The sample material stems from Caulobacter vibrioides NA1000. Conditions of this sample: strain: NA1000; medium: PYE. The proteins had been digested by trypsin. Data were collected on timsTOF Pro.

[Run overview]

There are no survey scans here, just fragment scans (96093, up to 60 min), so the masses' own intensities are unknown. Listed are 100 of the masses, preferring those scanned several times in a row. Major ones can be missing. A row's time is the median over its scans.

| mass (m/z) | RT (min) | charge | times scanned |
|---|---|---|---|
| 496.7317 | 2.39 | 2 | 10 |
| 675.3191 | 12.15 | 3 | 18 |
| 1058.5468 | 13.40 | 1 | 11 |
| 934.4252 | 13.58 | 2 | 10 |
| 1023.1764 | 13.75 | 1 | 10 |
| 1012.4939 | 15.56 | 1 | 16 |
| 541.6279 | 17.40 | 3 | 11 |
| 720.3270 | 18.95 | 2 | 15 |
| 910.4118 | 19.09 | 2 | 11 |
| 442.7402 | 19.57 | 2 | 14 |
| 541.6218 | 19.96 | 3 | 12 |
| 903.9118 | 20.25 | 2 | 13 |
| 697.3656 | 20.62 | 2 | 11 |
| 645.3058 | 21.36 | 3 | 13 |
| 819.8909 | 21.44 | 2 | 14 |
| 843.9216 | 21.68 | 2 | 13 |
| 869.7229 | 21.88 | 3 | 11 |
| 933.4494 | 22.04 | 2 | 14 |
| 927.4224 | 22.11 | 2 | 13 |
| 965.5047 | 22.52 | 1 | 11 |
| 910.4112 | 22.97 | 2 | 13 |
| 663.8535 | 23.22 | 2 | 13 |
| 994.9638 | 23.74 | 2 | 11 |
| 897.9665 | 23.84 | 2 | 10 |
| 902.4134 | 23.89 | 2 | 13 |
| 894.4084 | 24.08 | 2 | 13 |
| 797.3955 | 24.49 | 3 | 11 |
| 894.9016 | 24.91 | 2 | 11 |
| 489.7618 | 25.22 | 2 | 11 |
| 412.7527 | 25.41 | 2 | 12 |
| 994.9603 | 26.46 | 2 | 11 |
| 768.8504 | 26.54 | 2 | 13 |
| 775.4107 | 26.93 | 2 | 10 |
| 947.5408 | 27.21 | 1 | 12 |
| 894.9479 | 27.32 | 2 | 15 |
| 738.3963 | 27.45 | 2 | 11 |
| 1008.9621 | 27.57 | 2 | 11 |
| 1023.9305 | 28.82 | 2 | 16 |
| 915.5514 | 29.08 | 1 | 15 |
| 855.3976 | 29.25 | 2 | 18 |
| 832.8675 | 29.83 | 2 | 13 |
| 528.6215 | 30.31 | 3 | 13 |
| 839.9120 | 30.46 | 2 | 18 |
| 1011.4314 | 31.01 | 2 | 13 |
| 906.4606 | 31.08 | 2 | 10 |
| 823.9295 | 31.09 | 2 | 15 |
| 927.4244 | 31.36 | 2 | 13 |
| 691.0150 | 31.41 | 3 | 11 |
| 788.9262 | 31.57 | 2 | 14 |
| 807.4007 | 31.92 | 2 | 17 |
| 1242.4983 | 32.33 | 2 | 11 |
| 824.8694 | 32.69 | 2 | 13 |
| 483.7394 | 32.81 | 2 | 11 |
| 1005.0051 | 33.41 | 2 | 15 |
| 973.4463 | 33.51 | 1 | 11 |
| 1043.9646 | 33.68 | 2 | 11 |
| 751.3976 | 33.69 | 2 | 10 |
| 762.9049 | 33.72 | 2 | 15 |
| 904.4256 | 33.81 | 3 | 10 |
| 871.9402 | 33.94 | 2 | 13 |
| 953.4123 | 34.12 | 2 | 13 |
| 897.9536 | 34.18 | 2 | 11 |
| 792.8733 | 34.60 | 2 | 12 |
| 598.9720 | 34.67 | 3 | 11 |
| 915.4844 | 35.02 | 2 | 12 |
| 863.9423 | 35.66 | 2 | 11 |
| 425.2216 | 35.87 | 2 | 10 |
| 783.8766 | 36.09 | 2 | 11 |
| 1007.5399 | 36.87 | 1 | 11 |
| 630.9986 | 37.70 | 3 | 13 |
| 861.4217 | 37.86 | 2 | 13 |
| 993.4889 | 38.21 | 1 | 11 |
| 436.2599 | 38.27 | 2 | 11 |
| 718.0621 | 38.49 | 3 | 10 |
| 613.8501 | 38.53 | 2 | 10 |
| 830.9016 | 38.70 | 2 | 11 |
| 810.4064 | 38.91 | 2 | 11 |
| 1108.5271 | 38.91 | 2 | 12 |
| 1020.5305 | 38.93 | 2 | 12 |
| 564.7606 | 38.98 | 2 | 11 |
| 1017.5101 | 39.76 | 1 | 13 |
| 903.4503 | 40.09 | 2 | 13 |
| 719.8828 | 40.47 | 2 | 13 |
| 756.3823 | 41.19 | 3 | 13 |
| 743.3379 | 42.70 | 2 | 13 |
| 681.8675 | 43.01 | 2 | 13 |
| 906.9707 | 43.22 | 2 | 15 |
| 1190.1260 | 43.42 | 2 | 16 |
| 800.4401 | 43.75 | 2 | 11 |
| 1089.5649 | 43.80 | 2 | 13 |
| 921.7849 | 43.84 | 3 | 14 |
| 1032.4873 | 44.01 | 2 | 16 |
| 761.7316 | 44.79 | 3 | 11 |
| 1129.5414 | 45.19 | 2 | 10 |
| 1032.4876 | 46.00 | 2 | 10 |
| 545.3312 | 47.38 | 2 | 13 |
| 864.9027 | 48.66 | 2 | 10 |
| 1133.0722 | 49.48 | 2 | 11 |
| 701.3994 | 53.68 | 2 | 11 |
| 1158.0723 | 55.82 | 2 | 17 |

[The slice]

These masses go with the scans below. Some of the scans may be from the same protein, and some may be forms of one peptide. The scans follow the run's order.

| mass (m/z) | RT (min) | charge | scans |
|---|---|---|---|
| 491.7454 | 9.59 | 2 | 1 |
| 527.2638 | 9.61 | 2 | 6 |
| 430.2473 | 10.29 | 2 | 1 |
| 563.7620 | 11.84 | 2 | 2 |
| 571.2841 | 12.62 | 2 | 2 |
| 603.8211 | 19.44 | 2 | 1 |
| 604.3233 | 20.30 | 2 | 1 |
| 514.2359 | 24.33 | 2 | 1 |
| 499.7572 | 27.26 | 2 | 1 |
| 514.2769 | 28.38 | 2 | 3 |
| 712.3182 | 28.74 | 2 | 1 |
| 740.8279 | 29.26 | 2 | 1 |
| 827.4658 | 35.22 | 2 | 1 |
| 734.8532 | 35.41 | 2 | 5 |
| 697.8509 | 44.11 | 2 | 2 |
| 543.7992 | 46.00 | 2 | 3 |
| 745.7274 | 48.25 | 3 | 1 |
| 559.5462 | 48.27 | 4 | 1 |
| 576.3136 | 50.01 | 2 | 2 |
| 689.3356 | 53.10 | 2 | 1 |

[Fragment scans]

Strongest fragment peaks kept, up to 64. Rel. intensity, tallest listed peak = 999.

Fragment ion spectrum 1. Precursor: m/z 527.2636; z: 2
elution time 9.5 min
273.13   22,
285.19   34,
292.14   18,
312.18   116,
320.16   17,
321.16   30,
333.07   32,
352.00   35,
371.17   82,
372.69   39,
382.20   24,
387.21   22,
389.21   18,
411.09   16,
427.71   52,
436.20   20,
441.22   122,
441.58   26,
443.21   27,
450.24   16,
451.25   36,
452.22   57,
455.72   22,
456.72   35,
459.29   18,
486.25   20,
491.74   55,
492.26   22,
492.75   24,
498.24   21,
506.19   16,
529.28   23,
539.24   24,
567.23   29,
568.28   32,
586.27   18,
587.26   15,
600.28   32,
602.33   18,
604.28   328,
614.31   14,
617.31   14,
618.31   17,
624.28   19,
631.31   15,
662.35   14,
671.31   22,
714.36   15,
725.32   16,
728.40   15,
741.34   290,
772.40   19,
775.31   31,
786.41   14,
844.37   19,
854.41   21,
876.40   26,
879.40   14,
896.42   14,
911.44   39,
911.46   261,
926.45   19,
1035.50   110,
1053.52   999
Proposed peptides:
1. AAGIHYEHR [near certain, 99%]
What each peak is: 312.18 = y2, 371.17 = y5^2, 427.71 = y6^2, 441.22 = y3, 450.24 = b5, 491.74 = y8^2, 567.23 = internal-HYEH, 586.27 = y4-H2O, 587.26 = y4-NH3, 604.28 = y4, 741.34 = y5, 854.41 = y6, 879.40 = b8, 911.44 = y7

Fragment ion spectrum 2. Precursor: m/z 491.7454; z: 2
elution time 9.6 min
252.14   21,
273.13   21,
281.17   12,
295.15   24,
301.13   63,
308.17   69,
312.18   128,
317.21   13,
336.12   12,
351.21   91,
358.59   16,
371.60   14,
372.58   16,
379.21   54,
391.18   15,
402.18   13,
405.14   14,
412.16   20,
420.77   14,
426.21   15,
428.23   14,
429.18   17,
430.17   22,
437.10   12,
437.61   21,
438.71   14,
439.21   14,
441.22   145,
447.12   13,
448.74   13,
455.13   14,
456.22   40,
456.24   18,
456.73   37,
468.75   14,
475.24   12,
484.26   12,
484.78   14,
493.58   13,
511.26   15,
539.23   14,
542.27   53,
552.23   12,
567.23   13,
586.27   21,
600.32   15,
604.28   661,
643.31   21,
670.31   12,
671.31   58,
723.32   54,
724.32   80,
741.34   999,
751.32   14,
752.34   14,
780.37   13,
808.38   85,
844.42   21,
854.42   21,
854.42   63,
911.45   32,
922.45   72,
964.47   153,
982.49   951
Compared with scan 1, this peptide measures about 71.04 Da lighter. Shared peaks include that scan's y2, y3, y4, y5, y6 and y7. Shifted by that mass, divided by the ion's charge: scan 1's b5 to 379.21 (b4 here), b8 to 808.38 (b7 here), y8^2 to 456.22 (y7^2 here).
Proposed peptides:
1. AGIHYEHR [near certain, 99%]
What each peak is: 273.13 = internal-HY-CO, 295.15 = y2-NH3, 301.13 = internal-HY, 312.18 = y2, 351.21 = a4, 379.21 = b4, 412.16 = internal-HYE-H2O, 430.17 = internal-HYE, 441.22 = y3, 456.22 = y7^2, 542.27 = b5, 567.23 = internal-HYEH, 586.27 = y4-H2O, 604.28 = y4, 671.31 = b6, 723.32 = y5-H2O, 724.32 = y5-NH3, 741.34 = y5, 780.37 = a7, 808.38 = b7, 854.42 = y6, 911.45 = y7, 982.49 = precursor

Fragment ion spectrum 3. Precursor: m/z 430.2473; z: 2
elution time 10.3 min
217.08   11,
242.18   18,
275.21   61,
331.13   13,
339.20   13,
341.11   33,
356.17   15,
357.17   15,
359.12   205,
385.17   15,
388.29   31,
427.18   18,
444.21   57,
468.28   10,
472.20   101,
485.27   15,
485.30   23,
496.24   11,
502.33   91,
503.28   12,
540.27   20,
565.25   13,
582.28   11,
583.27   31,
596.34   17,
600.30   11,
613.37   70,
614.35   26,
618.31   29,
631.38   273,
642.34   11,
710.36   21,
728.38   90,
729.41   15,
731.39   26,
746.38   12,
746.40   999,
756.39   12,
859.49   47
Proposed peptides:
1. IDENLKK [near certain, 99%]
What each peak is: 242.18 = internal-LK, 275.21 = y2, 341.11 = internal-DEN-H2O, 359.12 = internal-DEN, 388.29 = y3, 444.21 = a4, 472.20 = b4, 485.27 = internal-ENLK, 485.30 = y4-NH3, 502.33 = y4, 613.37 = y5-H2O, 614.35 = y5-NH3, 631.38 = y5, 746.40 = y6, 859.49 = precursor

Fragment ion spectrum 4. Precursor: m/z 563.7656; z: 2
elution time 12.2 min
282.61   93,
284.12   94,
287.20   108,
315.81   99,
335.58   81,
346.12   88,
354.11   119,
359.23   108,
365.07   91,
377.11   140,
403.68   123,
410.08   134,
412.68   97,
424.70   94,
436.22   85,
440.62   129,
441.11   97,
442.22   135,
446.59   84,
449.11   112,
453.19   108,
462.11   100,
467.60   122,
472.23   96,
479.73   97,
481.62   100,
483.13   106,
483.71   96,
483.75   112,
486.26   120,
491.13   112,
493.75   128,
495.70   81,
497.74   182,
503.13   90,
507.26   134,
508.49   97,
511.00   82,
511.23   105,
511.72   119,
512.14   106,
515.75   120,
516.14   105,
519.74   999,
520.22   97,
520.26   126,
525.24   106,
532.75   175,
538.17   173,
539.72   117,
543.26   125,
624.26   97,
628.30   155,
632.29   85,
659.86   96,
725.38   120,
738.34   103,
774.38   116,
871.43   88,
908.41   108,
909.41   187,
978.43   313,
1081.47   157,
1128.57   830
Proposed peptides: no confident match

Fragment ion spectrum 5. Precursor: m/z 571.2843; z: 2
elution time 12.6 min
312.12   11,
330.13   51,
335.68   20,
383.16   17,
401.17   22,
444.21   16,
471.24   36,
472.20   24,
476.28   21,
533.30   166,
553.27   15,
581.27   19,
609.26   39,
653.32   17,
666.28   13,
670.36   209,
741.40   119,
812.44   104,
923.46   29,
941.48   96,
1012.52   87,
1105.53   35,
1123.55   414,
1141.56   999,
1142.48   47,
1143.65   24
Proposed peptides:
1. EAEAAHGTVTR [near certain, 99%]
What each peak is: 312.12 = b3-H2O, 330.13 = b3, 335.68 = y6^2, 383.16 = b4-H2O, 401.17 = b4, 471.24 = y9^2, 472.20 = b5, 476.28 = y4, 533.30 = y5, 581.27 = a6, 609.26 = b6, 666.28 = b7, 670.36 = y6, 741.40 = y7, 812.44 = y8, 923.46 = y9-H2O, 941.48 = y9, 1012.52 = y10, 1141.56 = precursor

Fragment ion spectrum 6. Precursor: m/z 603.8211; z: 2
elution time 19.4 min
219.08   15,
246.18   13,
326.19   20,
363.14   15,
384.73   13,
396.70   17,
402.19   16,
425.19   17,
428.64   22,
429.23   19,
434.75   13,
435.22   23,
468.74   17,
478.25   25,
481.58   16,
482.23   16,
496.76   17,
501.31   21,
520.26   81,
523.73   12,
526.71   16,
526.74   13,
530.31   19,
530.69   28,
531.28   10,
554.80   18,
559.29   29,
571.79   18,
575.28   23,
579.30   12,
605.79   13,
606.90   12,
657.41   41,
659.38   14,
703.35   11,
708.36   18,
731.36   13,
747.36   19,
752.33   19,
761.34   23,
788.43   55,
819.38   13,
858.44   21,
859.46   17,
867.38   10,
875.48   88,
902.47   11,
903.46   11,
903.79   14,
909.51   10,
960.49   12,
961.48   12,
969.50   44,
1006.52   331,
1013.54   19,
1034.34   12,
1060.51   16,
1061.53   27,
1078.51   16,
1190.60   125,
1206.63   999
Proposed peptides:
1. TVMSMRPGTVK [near certain, 99%]
What each peak is: 246.18 = y2, 429.23 = y8-H2O^2, 501.31 = y5, 657.41 = y6, 788.43 = y7, 858.44 = y8-NH3, 875.48 = y8, 1006.52 = y9, 1060.51 = b10, 1206.63 = precursor

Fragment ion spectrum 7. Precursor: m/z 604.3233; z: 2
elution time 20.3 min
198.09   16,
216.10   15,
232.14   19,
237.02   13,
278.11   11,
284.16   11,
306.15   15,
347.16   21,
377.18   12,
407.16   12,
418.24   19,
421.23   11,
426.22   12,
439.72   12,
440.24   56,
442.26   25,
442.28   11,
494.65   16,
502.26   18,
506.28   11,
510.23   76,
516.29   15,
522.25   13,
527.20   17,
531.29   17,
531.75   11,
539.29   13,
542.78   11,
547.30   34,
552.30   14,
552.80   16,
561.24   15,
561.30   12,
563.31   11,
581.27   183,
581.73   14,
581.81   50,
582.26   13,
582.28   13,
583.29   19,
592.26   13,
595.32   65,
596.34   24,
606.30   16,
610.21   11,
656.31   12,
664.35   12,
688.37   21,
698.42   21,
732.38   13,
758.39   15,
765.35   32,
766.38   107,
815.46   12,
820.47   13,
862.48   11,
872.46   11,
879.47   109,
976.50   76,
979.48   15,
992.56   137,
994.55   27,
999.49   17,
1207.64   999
Proposed peptides:
1. NTILK[+57.0215]AYDGR [very likely, 90%]
What each peak is: 198.09 = b2-H2O, 216.10 = b2, 232.14 = y2, 347.16 = y3, 440.24 = y7^2, 442.26 = b4, 510.23 = y4, 547.30 = y9^2, 581.27 = y5, 595.32 = precursor-H2O^2, 698.42 = b6, 766.38 = y6, 879.47 = y7, 976.50 = b8, 992.56 = y8, 1207.64 = precursor

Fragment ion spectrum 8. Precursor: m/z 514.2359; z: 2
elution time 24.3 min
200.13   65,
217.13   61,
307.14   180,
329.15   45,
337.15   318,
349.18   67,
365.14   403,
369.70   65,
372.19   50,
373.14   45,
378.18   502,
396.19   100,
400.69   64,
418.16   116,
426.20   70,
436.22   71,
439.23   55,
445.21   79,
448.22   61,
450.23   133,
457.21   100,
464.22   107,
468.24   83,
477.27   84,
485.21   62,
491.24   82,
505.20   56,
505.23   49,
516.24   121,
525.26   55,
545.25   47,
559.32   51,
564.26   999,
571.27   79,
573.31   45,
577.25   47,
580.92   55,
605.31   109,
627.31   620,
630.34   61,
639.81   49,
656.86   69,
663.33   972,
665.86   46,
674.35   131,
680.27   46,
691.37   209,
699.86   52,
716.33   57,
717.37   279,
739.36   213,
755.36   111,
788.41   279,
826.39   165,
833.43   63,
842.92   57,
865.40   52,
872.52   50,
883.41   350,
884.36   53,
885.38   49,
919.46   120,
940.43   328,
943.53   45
Proposed peptides:
1. SGGYVWAC[+57.0215]K [near certain, 99%]
What each peak is: 307.14 = y2, 337.15 = a4, 365.14 = b4, 378.18 = y3, 436.22 = a5, 464.22 = b5, 505.23 = precursor-H2O^2, 564.26 = y4, 663.33 = y5, 826.39 = y6, 883.41 = y7, 940.43 = y8

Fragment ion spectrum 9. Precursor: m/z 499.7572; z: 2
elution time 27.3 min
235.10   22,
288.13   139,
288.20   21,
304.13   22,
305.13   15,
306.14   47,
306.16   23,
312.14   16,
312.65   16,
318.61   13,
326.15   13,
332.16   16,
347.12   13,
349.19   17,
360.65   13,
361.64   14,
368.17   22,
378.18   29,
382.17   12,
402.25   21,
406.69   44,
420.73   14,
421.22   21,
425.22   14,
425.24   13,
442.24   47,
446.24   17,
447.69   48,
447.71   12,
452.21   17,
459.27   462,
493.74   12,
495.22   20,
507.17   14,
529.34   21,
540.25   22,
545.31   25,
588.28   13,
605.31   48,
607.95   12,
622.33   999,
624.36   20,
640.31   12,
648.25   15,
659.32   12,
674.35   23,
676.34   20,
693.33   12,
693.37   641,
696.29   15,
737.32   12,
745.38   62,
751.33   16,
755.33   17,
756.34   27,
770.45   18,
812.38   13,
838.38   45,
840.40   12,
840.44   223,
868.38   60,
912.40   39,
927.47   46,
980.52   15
Proposed peptides:
1. ASFAYGLNR [near certain, 99%]
What each peak is: 288.13 = b3-H2O, 306.14 = b3, 402.25 = y3, 420.73 = y7^2, 442.24 = y4-NH3, 459.27 = y4, 540.25 = b5, 605.31 = y5-NH3, 622.33 = y5, 676.34 = y6-NH3, 693.37 = y6, 840.44 = y7, 927.47 = y8

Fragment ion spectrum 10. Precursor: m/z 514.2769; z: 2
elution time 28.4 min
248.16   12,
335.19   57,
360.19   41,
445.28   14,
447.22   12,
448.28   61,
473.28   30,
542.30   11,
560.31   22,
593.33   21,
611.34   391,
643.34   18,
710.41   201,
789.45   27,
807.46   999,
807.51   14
Proposed peptides:
1. GYPVYLSTK [near certain, 99%]
What each peak is: 248.16 = y2, 335.19 = y3, 360.19 = internal-YPV, 448.28 = y4, 473.28 = internal-PVYL, 560.31 = internal-PVYLS, 593.33 = y5-H2O, 611.34 = y5, 710.41 = y6, 789.45 = y7-H2O, 807.46 = y7

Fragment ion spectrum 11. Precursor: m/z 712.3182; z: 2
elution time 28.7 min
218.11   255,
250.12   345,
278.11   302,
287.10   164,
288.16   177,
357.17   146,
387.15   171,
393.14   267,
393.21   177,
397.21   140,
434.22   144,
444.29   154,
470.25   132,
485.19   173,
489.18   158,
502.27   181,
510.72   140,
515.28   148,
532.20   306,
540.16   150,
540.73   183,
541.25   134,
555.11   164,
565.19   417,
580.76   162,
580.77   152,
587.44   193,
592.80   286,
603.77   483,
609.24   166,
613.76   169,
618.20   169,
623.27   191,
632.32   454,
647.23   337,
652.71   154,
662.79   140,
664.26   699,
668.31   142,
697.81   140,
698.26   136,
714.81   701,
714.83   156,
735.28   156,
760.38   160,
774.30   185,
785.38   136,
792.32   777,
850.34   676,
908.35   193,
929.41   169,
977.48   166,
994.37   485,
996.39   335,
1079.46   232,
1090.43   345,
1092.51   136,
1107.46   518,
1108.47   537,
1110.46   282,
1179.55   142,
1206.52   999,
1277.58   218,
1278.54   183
Proposed peptides:
1. NYDGDVQSDIVAQ [near certain, 99%]
What each peak is: 218.11 = y2, 250.12 = a2, 278.11 = b2, 393.14 = b3, 565.19 = b5, 632.32 = y6, 647.23 = b6-NH3, 664.26 = b6, 760.38 = y7, 774.30 = b7-H2O, 792.32 = b7, 994.37 = b9, 1079.46 = a10, 1090.43 = b10-NH3, 1107.46 = b10, 1108.47 = b10 13C, 1206.52 = b11, 1277.58 = b12

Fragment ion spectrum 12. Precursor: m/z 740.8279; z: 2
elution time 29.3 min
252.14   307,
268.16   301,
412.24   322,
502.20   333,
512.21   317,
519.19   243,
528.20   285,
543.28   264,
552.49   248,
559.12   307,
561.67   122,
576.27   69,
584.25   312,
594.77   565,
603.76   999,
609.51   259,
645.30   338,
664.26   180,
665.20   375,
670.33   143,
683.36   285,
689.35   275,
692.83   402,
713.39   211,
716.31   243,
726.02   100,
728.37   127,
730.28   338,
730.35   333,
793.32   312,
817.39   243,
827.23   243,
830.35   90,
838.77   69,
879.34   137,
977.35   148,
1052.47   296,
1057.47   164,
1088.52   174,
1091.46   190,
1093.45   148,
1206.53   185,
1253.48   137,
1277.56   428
Against scan 11, the neutral mass is about 57.02 Da heavier. Recurring here: scan 11's b6, b11 and b12. Shifted by that mass: that scan's y6 to 689.35 (y7 here), y7 to 817.39 (y8 here).
Proposed peptides:
1. NYDGDVQSDIVAQG [likely, 80%]
2. anything else [long shot, 20%]
What each peak is: 664.26 = b6, 689.35 = y7, 817.39 = y8, 879.34 = b8, 977.35 = b9-NH3, 1088.52 = y11, 1206.53 = b11, 1277.56 = b12

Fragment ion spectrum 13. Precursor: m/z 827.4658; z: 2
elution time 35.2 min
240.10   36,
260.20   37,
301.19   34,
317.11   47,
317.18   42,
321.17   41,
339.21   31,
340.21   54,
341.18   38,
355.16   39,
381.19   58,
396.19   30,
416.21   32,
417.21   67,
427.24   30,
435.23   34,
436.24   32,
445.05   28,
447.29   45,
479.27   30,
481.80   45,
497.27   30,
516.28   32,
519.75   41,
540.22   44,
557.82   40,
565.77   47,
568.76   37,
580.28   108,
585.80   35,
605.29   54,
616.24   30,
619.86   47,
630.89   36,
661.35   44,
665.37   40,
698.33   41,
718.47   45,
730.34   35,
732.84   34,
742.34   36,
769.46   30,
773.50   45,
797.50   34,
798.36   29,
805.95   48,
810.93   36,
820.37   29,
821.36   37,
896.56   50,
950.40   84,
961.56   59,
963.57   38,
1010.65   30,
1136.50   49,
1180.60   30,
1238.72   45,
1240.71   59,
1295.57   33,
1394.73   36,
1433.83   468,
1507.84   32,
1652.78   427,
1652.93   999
Proposed peptides:
1. GYPVYLSTK[+57.0215]NTILK [toss-up, 60%]
2. anything else [toss-up, 40%]
What each peak is: 260.20 = y2, 417.21 = b4, 580.28 = b5, 773.50 = y6, 961.56 = y8, 1180.60 = b10, 1394.73 = b12, 1433.83 = y12, 1507.84 = b13

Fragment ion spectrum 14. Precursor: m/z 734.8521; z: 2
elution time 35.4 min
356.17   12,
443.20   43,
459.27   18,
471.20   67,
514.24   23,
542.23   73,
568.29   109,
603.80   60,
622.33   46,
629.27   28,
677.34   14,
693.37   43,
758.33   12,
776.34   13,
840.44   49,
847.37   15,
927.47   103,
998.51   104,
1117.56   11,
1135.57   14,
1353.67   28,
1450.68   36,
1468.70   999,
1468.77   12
Against scan 9, this peptide measures about 470.19 Da heavier. The peaks in common include scan 9's y4, y5, y6, y7 and y8. Shifted by that mass: that scan's b3 to 776.34 (b7 here).
Proposed peptides:
1. DFAHASFAYGLNR [near certain, 99%]
What each peak is: 356.17 = internal-FAH, 443.20 = a4, 459.27 = y4, 471.20 = b4, 514.24 = a5, 542.23 = b5, 568.29 = y10^2, 603.80 = y11^2, 622.33 = y5, 629.27 = b6, 677.34 = y12^2, 693.37 = y6, 758.33 = b7-H2O, 776.34 = b7, 840.44 = y7, 847.37 = b8, 927.47 = y8, 998.51 = y9, 1117.56 = y10-H2O, 1135.57 = y10, 1353.67 = y12, 1468.70 = precursor

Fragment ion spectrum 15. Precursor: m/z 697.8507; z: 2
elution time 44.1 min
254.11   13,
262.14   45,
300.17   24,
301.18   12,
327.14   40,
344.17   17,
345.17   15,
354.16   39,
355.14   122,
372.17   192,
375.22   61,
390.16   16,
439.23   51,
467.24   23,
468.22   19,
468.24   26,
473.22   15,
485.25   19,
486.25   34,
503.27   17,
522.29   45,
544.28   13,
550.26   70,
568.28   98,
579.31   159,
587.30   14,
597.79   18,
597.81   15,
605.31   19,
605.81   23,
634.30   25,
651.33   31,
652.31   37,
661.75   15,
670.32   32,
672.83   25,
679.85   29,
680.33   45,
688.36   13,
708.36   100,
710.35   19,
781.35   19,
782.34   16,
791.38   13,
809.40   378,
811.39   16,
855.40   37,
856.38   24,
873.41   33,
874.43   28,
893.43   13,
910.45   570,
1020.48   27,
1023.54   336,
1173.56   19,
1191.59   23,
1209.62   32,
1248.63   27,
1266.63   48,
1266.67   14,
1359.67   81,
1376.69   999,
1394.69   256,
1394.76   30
Proposed peptides:
1. QGWLTTEGFLDK [near certain, 99%]
What each peak is: 262.14 = y2, 300.17 = internal-WL, 344.17 = a3, 354.16 = b3-H2O, 355.14 = b3-NH3, 372.17 = b3, 375.22 = y3, 467.24 = b4-H2O, 468.22 = b4-NH3, 485.25 = b4, 503.27 = y9-H2O^2, 522.29 = y4, 579.31 = y5, 605.31 = y10^2, 605.81 = y10^2 13C, 670.32 = b6-NH3, 708.36 = y6, 809.40 = y7, 855.40 = b8-H2O, 856.38 = b8-NH3, 873.41 = b8, 893.43 = y8-NH3, 910.45 = y8, 1020.48 = b9, 1023.54 = y9, 1209.62 = y10, 1248.63 = y11-H2O, 1266.63 = y11, 1394.69 = precursor

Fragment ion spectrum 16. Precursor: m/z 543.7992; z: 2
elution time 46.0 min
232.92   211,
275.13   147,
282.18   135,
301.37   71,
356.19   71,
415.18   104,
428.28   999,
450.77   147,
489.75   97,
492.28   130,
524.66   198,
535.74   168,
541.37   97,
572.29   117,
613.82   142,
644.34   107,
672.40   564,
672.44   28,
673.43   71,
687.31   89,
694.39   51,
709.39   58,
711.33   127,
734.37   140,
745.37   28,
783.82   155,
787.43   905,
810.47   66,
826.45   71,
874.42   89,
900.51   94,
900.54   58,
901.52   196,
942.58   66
Proposed peptides:
1. DALDMLPLAK [near certain, 99%]
What each peak is: 282.18 = internal-PLA, 415.18 = b4, 428.28 = y4, 450.77 = y8^2, 541.37 = y5, 672.40 = y6, 787.43 = y7, 900.51 = y8

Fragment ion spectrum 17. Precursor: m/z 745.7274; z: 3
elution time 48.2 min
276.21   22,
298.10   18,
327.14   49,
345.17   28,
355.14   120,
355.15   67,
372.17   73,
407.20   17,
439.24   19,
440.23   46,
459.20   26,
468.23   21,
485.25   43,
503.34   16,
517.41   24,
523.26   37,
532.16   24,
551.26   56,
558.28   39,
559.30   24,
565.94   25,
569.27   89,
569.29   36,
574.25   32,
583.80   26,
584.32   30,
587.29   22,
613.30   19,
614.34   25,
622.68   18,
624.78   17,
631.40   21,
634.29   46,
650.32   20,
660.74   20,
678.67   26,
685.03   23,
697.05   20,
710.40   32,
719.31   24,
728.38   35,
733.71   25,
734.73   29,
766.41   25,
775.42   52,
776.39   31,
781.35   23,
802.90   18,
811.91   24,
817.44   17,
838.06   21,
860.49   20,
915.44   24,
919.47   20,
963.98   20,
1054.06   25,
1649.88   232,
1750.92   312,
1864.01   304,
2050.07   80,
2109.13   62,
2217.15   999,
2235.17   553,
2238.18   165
Against scan 15, the neutral mass is about 840.47 Da heavier. The peaks in common include scan 15's b3 and b4. Moved by the same mass: scan 15's y7 to 1649.88 (y14 here), y8 to 1750.92 (y15 here), y9 to 1864.01 (y16 here), y10 to 2050.07 (y17 here).
Proposed peptides:
1. QGWLTTEGFLDKIDENLKK [very likely, 90%]
What each peak is: 355.14 = b3-NH3, 372.17 = b3, 468.23 = b4-NH3, 485.25 = b4, 569.27 = b5-NH3, 710.40 = y12^2, 728.38 = y6-H2O, 766.41 = y13-NH3^2, 802.90 = b14^2, 915.44 = b16-H2O^2, 1054.06 = y18^2, 1649.88 = y14, 1750.92 = y15, 1864.01 = y16, 2050.07 = y17, 2235.17 = precursor

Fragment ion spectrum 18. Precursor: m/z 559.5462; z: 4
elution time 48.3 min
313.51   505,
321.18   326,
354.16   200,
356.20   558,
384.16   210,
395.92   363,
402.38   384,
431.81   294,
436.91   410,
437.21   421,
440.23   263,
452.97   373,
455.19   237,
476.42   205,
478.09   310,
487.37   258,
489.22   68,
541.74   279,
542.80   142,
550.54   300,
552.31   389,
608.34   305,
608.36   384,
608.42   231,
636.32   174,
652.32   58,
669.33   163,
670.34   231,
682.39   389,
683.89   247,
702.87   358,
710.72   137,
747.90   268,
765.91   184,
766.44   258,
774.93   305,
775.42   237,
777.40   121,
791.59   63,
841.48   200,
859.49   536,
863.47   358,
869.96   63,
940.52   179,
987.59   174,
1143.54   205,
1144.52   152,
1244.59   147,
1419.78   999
Proposed peptides:
1. QGWLTTEGFLDKIDENLKK [very likely, 90%]
What each peak is: 354.16 = b3-H2O, 542.80 = y9-H2O^2, 608.36 = y10^2, 669.33 = b6-H2O, 765.91 = y13-H2O^2, 774.93 = y13^2, 841.48 = y7-H2O, 859.49 = y7, 987.59 = y8, 1419.78 = y12

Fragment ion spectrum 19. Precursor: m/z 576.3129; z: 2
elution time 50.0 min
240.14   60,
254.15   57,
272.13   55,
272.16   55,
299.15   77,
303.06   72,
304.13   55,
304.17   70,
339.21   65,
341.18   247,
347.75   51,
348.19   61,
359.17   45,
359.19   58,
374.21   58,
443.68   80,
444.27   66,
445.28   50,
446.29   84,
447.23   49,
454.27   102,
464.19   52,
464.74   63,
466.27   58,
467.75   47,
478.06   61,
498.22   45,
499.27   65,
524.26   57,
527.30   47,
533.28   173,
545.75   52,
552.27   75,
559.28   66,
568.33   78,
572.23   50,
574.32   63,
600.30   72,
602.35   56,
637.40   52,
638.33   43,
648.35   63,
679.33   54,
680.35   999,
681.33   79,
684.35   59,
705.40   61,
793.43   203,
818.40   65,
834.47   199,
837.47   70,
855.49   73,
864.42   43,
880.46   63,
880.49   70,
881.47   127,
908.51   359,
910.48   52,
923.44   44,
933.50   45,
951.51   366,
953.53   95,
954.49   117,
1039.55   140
Proposed peptides:
1. SIASIFAWTR [near certain, 99%]
What each peak is: 254.15 = b3-H2O, 272.16 = b3, 341.18 = b4-H2O, 359.19 = b4, 454.27 = b5-H2O, 533.28 = y4, 680.35 = y5, 793.43 = y6, 880.46 = y7, 933.50 = y8-H2O, 951.51 = y8

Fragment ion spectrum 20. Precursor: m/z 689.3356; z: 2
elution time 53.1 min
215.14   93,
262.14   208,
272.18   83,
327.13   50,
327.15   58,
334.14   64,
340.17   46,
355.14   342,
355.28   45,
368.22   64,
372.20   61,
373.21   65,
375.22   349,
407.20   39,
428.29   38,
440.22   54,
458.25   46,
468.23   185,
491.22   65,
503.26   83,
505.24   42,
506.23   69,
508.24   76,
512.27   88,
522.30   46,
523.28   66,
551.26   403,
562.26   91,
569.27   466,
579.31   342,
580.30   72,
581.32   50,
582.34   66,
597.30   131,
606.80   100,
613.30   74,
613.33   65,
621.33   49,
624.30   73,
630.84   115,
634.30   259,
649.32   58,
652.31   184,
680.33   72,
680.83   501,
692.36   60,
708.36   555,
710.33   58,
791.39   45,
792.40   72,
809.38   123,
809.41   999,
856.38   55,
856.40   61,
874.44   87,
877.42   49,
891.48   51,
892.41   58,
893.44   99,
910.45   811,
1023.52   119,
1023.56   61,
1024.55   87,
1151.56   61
Relative to scan 15, the neutral mass is about 17.03 Da lighter. Shared peaks include scan 15's y2, y3, y4, y5, y6, y7, y8 and y9. Shifted by that mass: that scan's b3 to 355.14, b4 to 468.23, b8 to 856.38.
Proposed peptides:
1. [-17.0265]-QGWLTTEGFLDK [near certain, 99%]
What each peak is: 215.14 = internal-LT, 262.14 = y2, 327.15 = a3, 334.14 = internal-EGF, 355.14 = b3, 375.22 = y3, 440.22 = a4, 468.23 = b4, 503.26 = y9-H2O^2, 512.27 = y9^2, 522.30 = y4, 551.26 = b5-H2O, 569.27 = b5, 579.31 = y5, 652.31 = b6-H2O, 680.33 = precursor-H2O^2, 680.83 = precursor-NH3^2, 708.36 = y6, 791.39 = y7-H2O, 809.41 = y7, 856.38 = b8, 893.44 = y8-NH3, 910.45 = y8, 1023.52 = y9

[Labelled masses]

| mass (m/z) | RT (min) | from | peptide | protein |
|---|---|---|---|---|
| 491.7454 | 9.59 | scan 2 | AGIHYEHR | Isocitrate dehydrogenase [NADP] (A0A0H3C9I5) |
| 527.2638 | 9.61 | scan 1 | AAGIHYEHR | Isocitrate dehydrogenase [NADP] (A0A0H3C9I5) |
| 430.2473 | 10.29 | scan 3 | IDENLKK | Isocitrate dehydrogenase [NADP] (A0A0H3C9I5) |
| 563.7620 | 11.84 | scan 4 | unassigned | - |
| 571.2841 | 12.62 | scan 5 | EAEAAHGTVTR | Isocitrate dehydrogenase [NADP] (A0A0H3C9I5) |
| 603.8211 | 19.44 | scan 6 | TVMSMRPGTVK | 3-polyprenyl-4-hydroxybenzoate decarboxylase (A0A0H3C3A6) |
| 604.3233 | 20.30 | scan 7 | NTILK[+57.0215]AYDGR | Isocitrate dehydrogenase [NADP] (A0A0H3C9I5) |
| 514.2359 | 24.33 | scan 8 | SGGYVWAC[+57.0215]K | Isocitrate dehydrogenase [NADP] (A0A0H3C9I5) |
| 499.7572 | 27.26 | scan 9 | ASFAYGLNR | Isocitrate dehydrogenase [NADP] (A0A0H3C9I5) |
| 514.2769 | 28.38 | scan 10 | GYPVYLSTK | Isocitrate dehydrogenase [NADP] (A0A0H3C9I5) |
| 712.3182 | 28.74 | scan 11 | NYDGDVQSDIVAQ | Isocitrate dehydrogenase [NADP] (A0A0H3C9I5) |
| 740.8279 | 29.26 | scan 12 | NYDGDVQSDIVAQG (uncertain) | Isocitrate dehydrogenase [NADP] (A0A0H3C9I5), if the peptide is right |
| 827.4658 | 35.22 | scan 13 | GYPVYLSTK[+57.0215]NTILK (uncertain) | Isocitrate dehydrogenase [NADP] (A0A0H3C9I5), if the peptide is right |
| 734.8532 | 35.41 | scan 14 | DFAHASFAYGLNR | Isocitrate dehydrogenase [NADP] (A0A0H3C9I5) |
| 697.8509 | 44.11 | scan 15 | QGWLTTEGFLDK | Isocitrate dehydrogenase [NADP] (A0A0H3C9I5) |
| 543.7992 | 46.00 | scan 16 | DALDMLPLAK | 3-polyprenyl-4-hydroxybenzoate decarboxylase (A0A0H3C3A6) |
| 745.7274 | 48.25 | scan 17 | QGWLTTEGFLDKIDENLKK | Isocitrate dehydrogenase [NADP] (A0A0H3C9I5) |
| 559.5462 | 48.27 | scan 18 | QGWLTTEGFLDKIDENLKK | Isocitrate dehydrogenase [NADP] (A0A0H3C9I5) |
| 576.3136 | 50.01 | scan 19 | SIASIFAWTR | Isocitrate dehydrogenase [NADP] (A0A0H3C9I5) |
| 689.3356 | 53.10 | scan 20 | [-17.0265]-QGWLTTEGFLDK | Isocitrate dehydrogenase [NADP] (A0A0H3C9I5) |

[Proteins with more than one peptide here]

- Scans 1, 2, 3, 5, 7, 8, 9, 10, 11, 14, 15, 17, 18, 19 and 20: 13 peptides of Isocitrate dehydrogenase [NADP] (CCNA_02607, A0A0H3C9I5). These scans cover residues 189-220, 239-247, 260-281, 302-312, 327-336 and 382-400 of its 403 residues. Scans 12 and 13 may belong here too.
- Scans 6 and 16: 2 peptides of 3-polyprenyl-4-hydroxybenzoate decarboxylase (CCNA_00315, A0A0H3C3A6). These scans cover residues 113-133 of its 509 residues.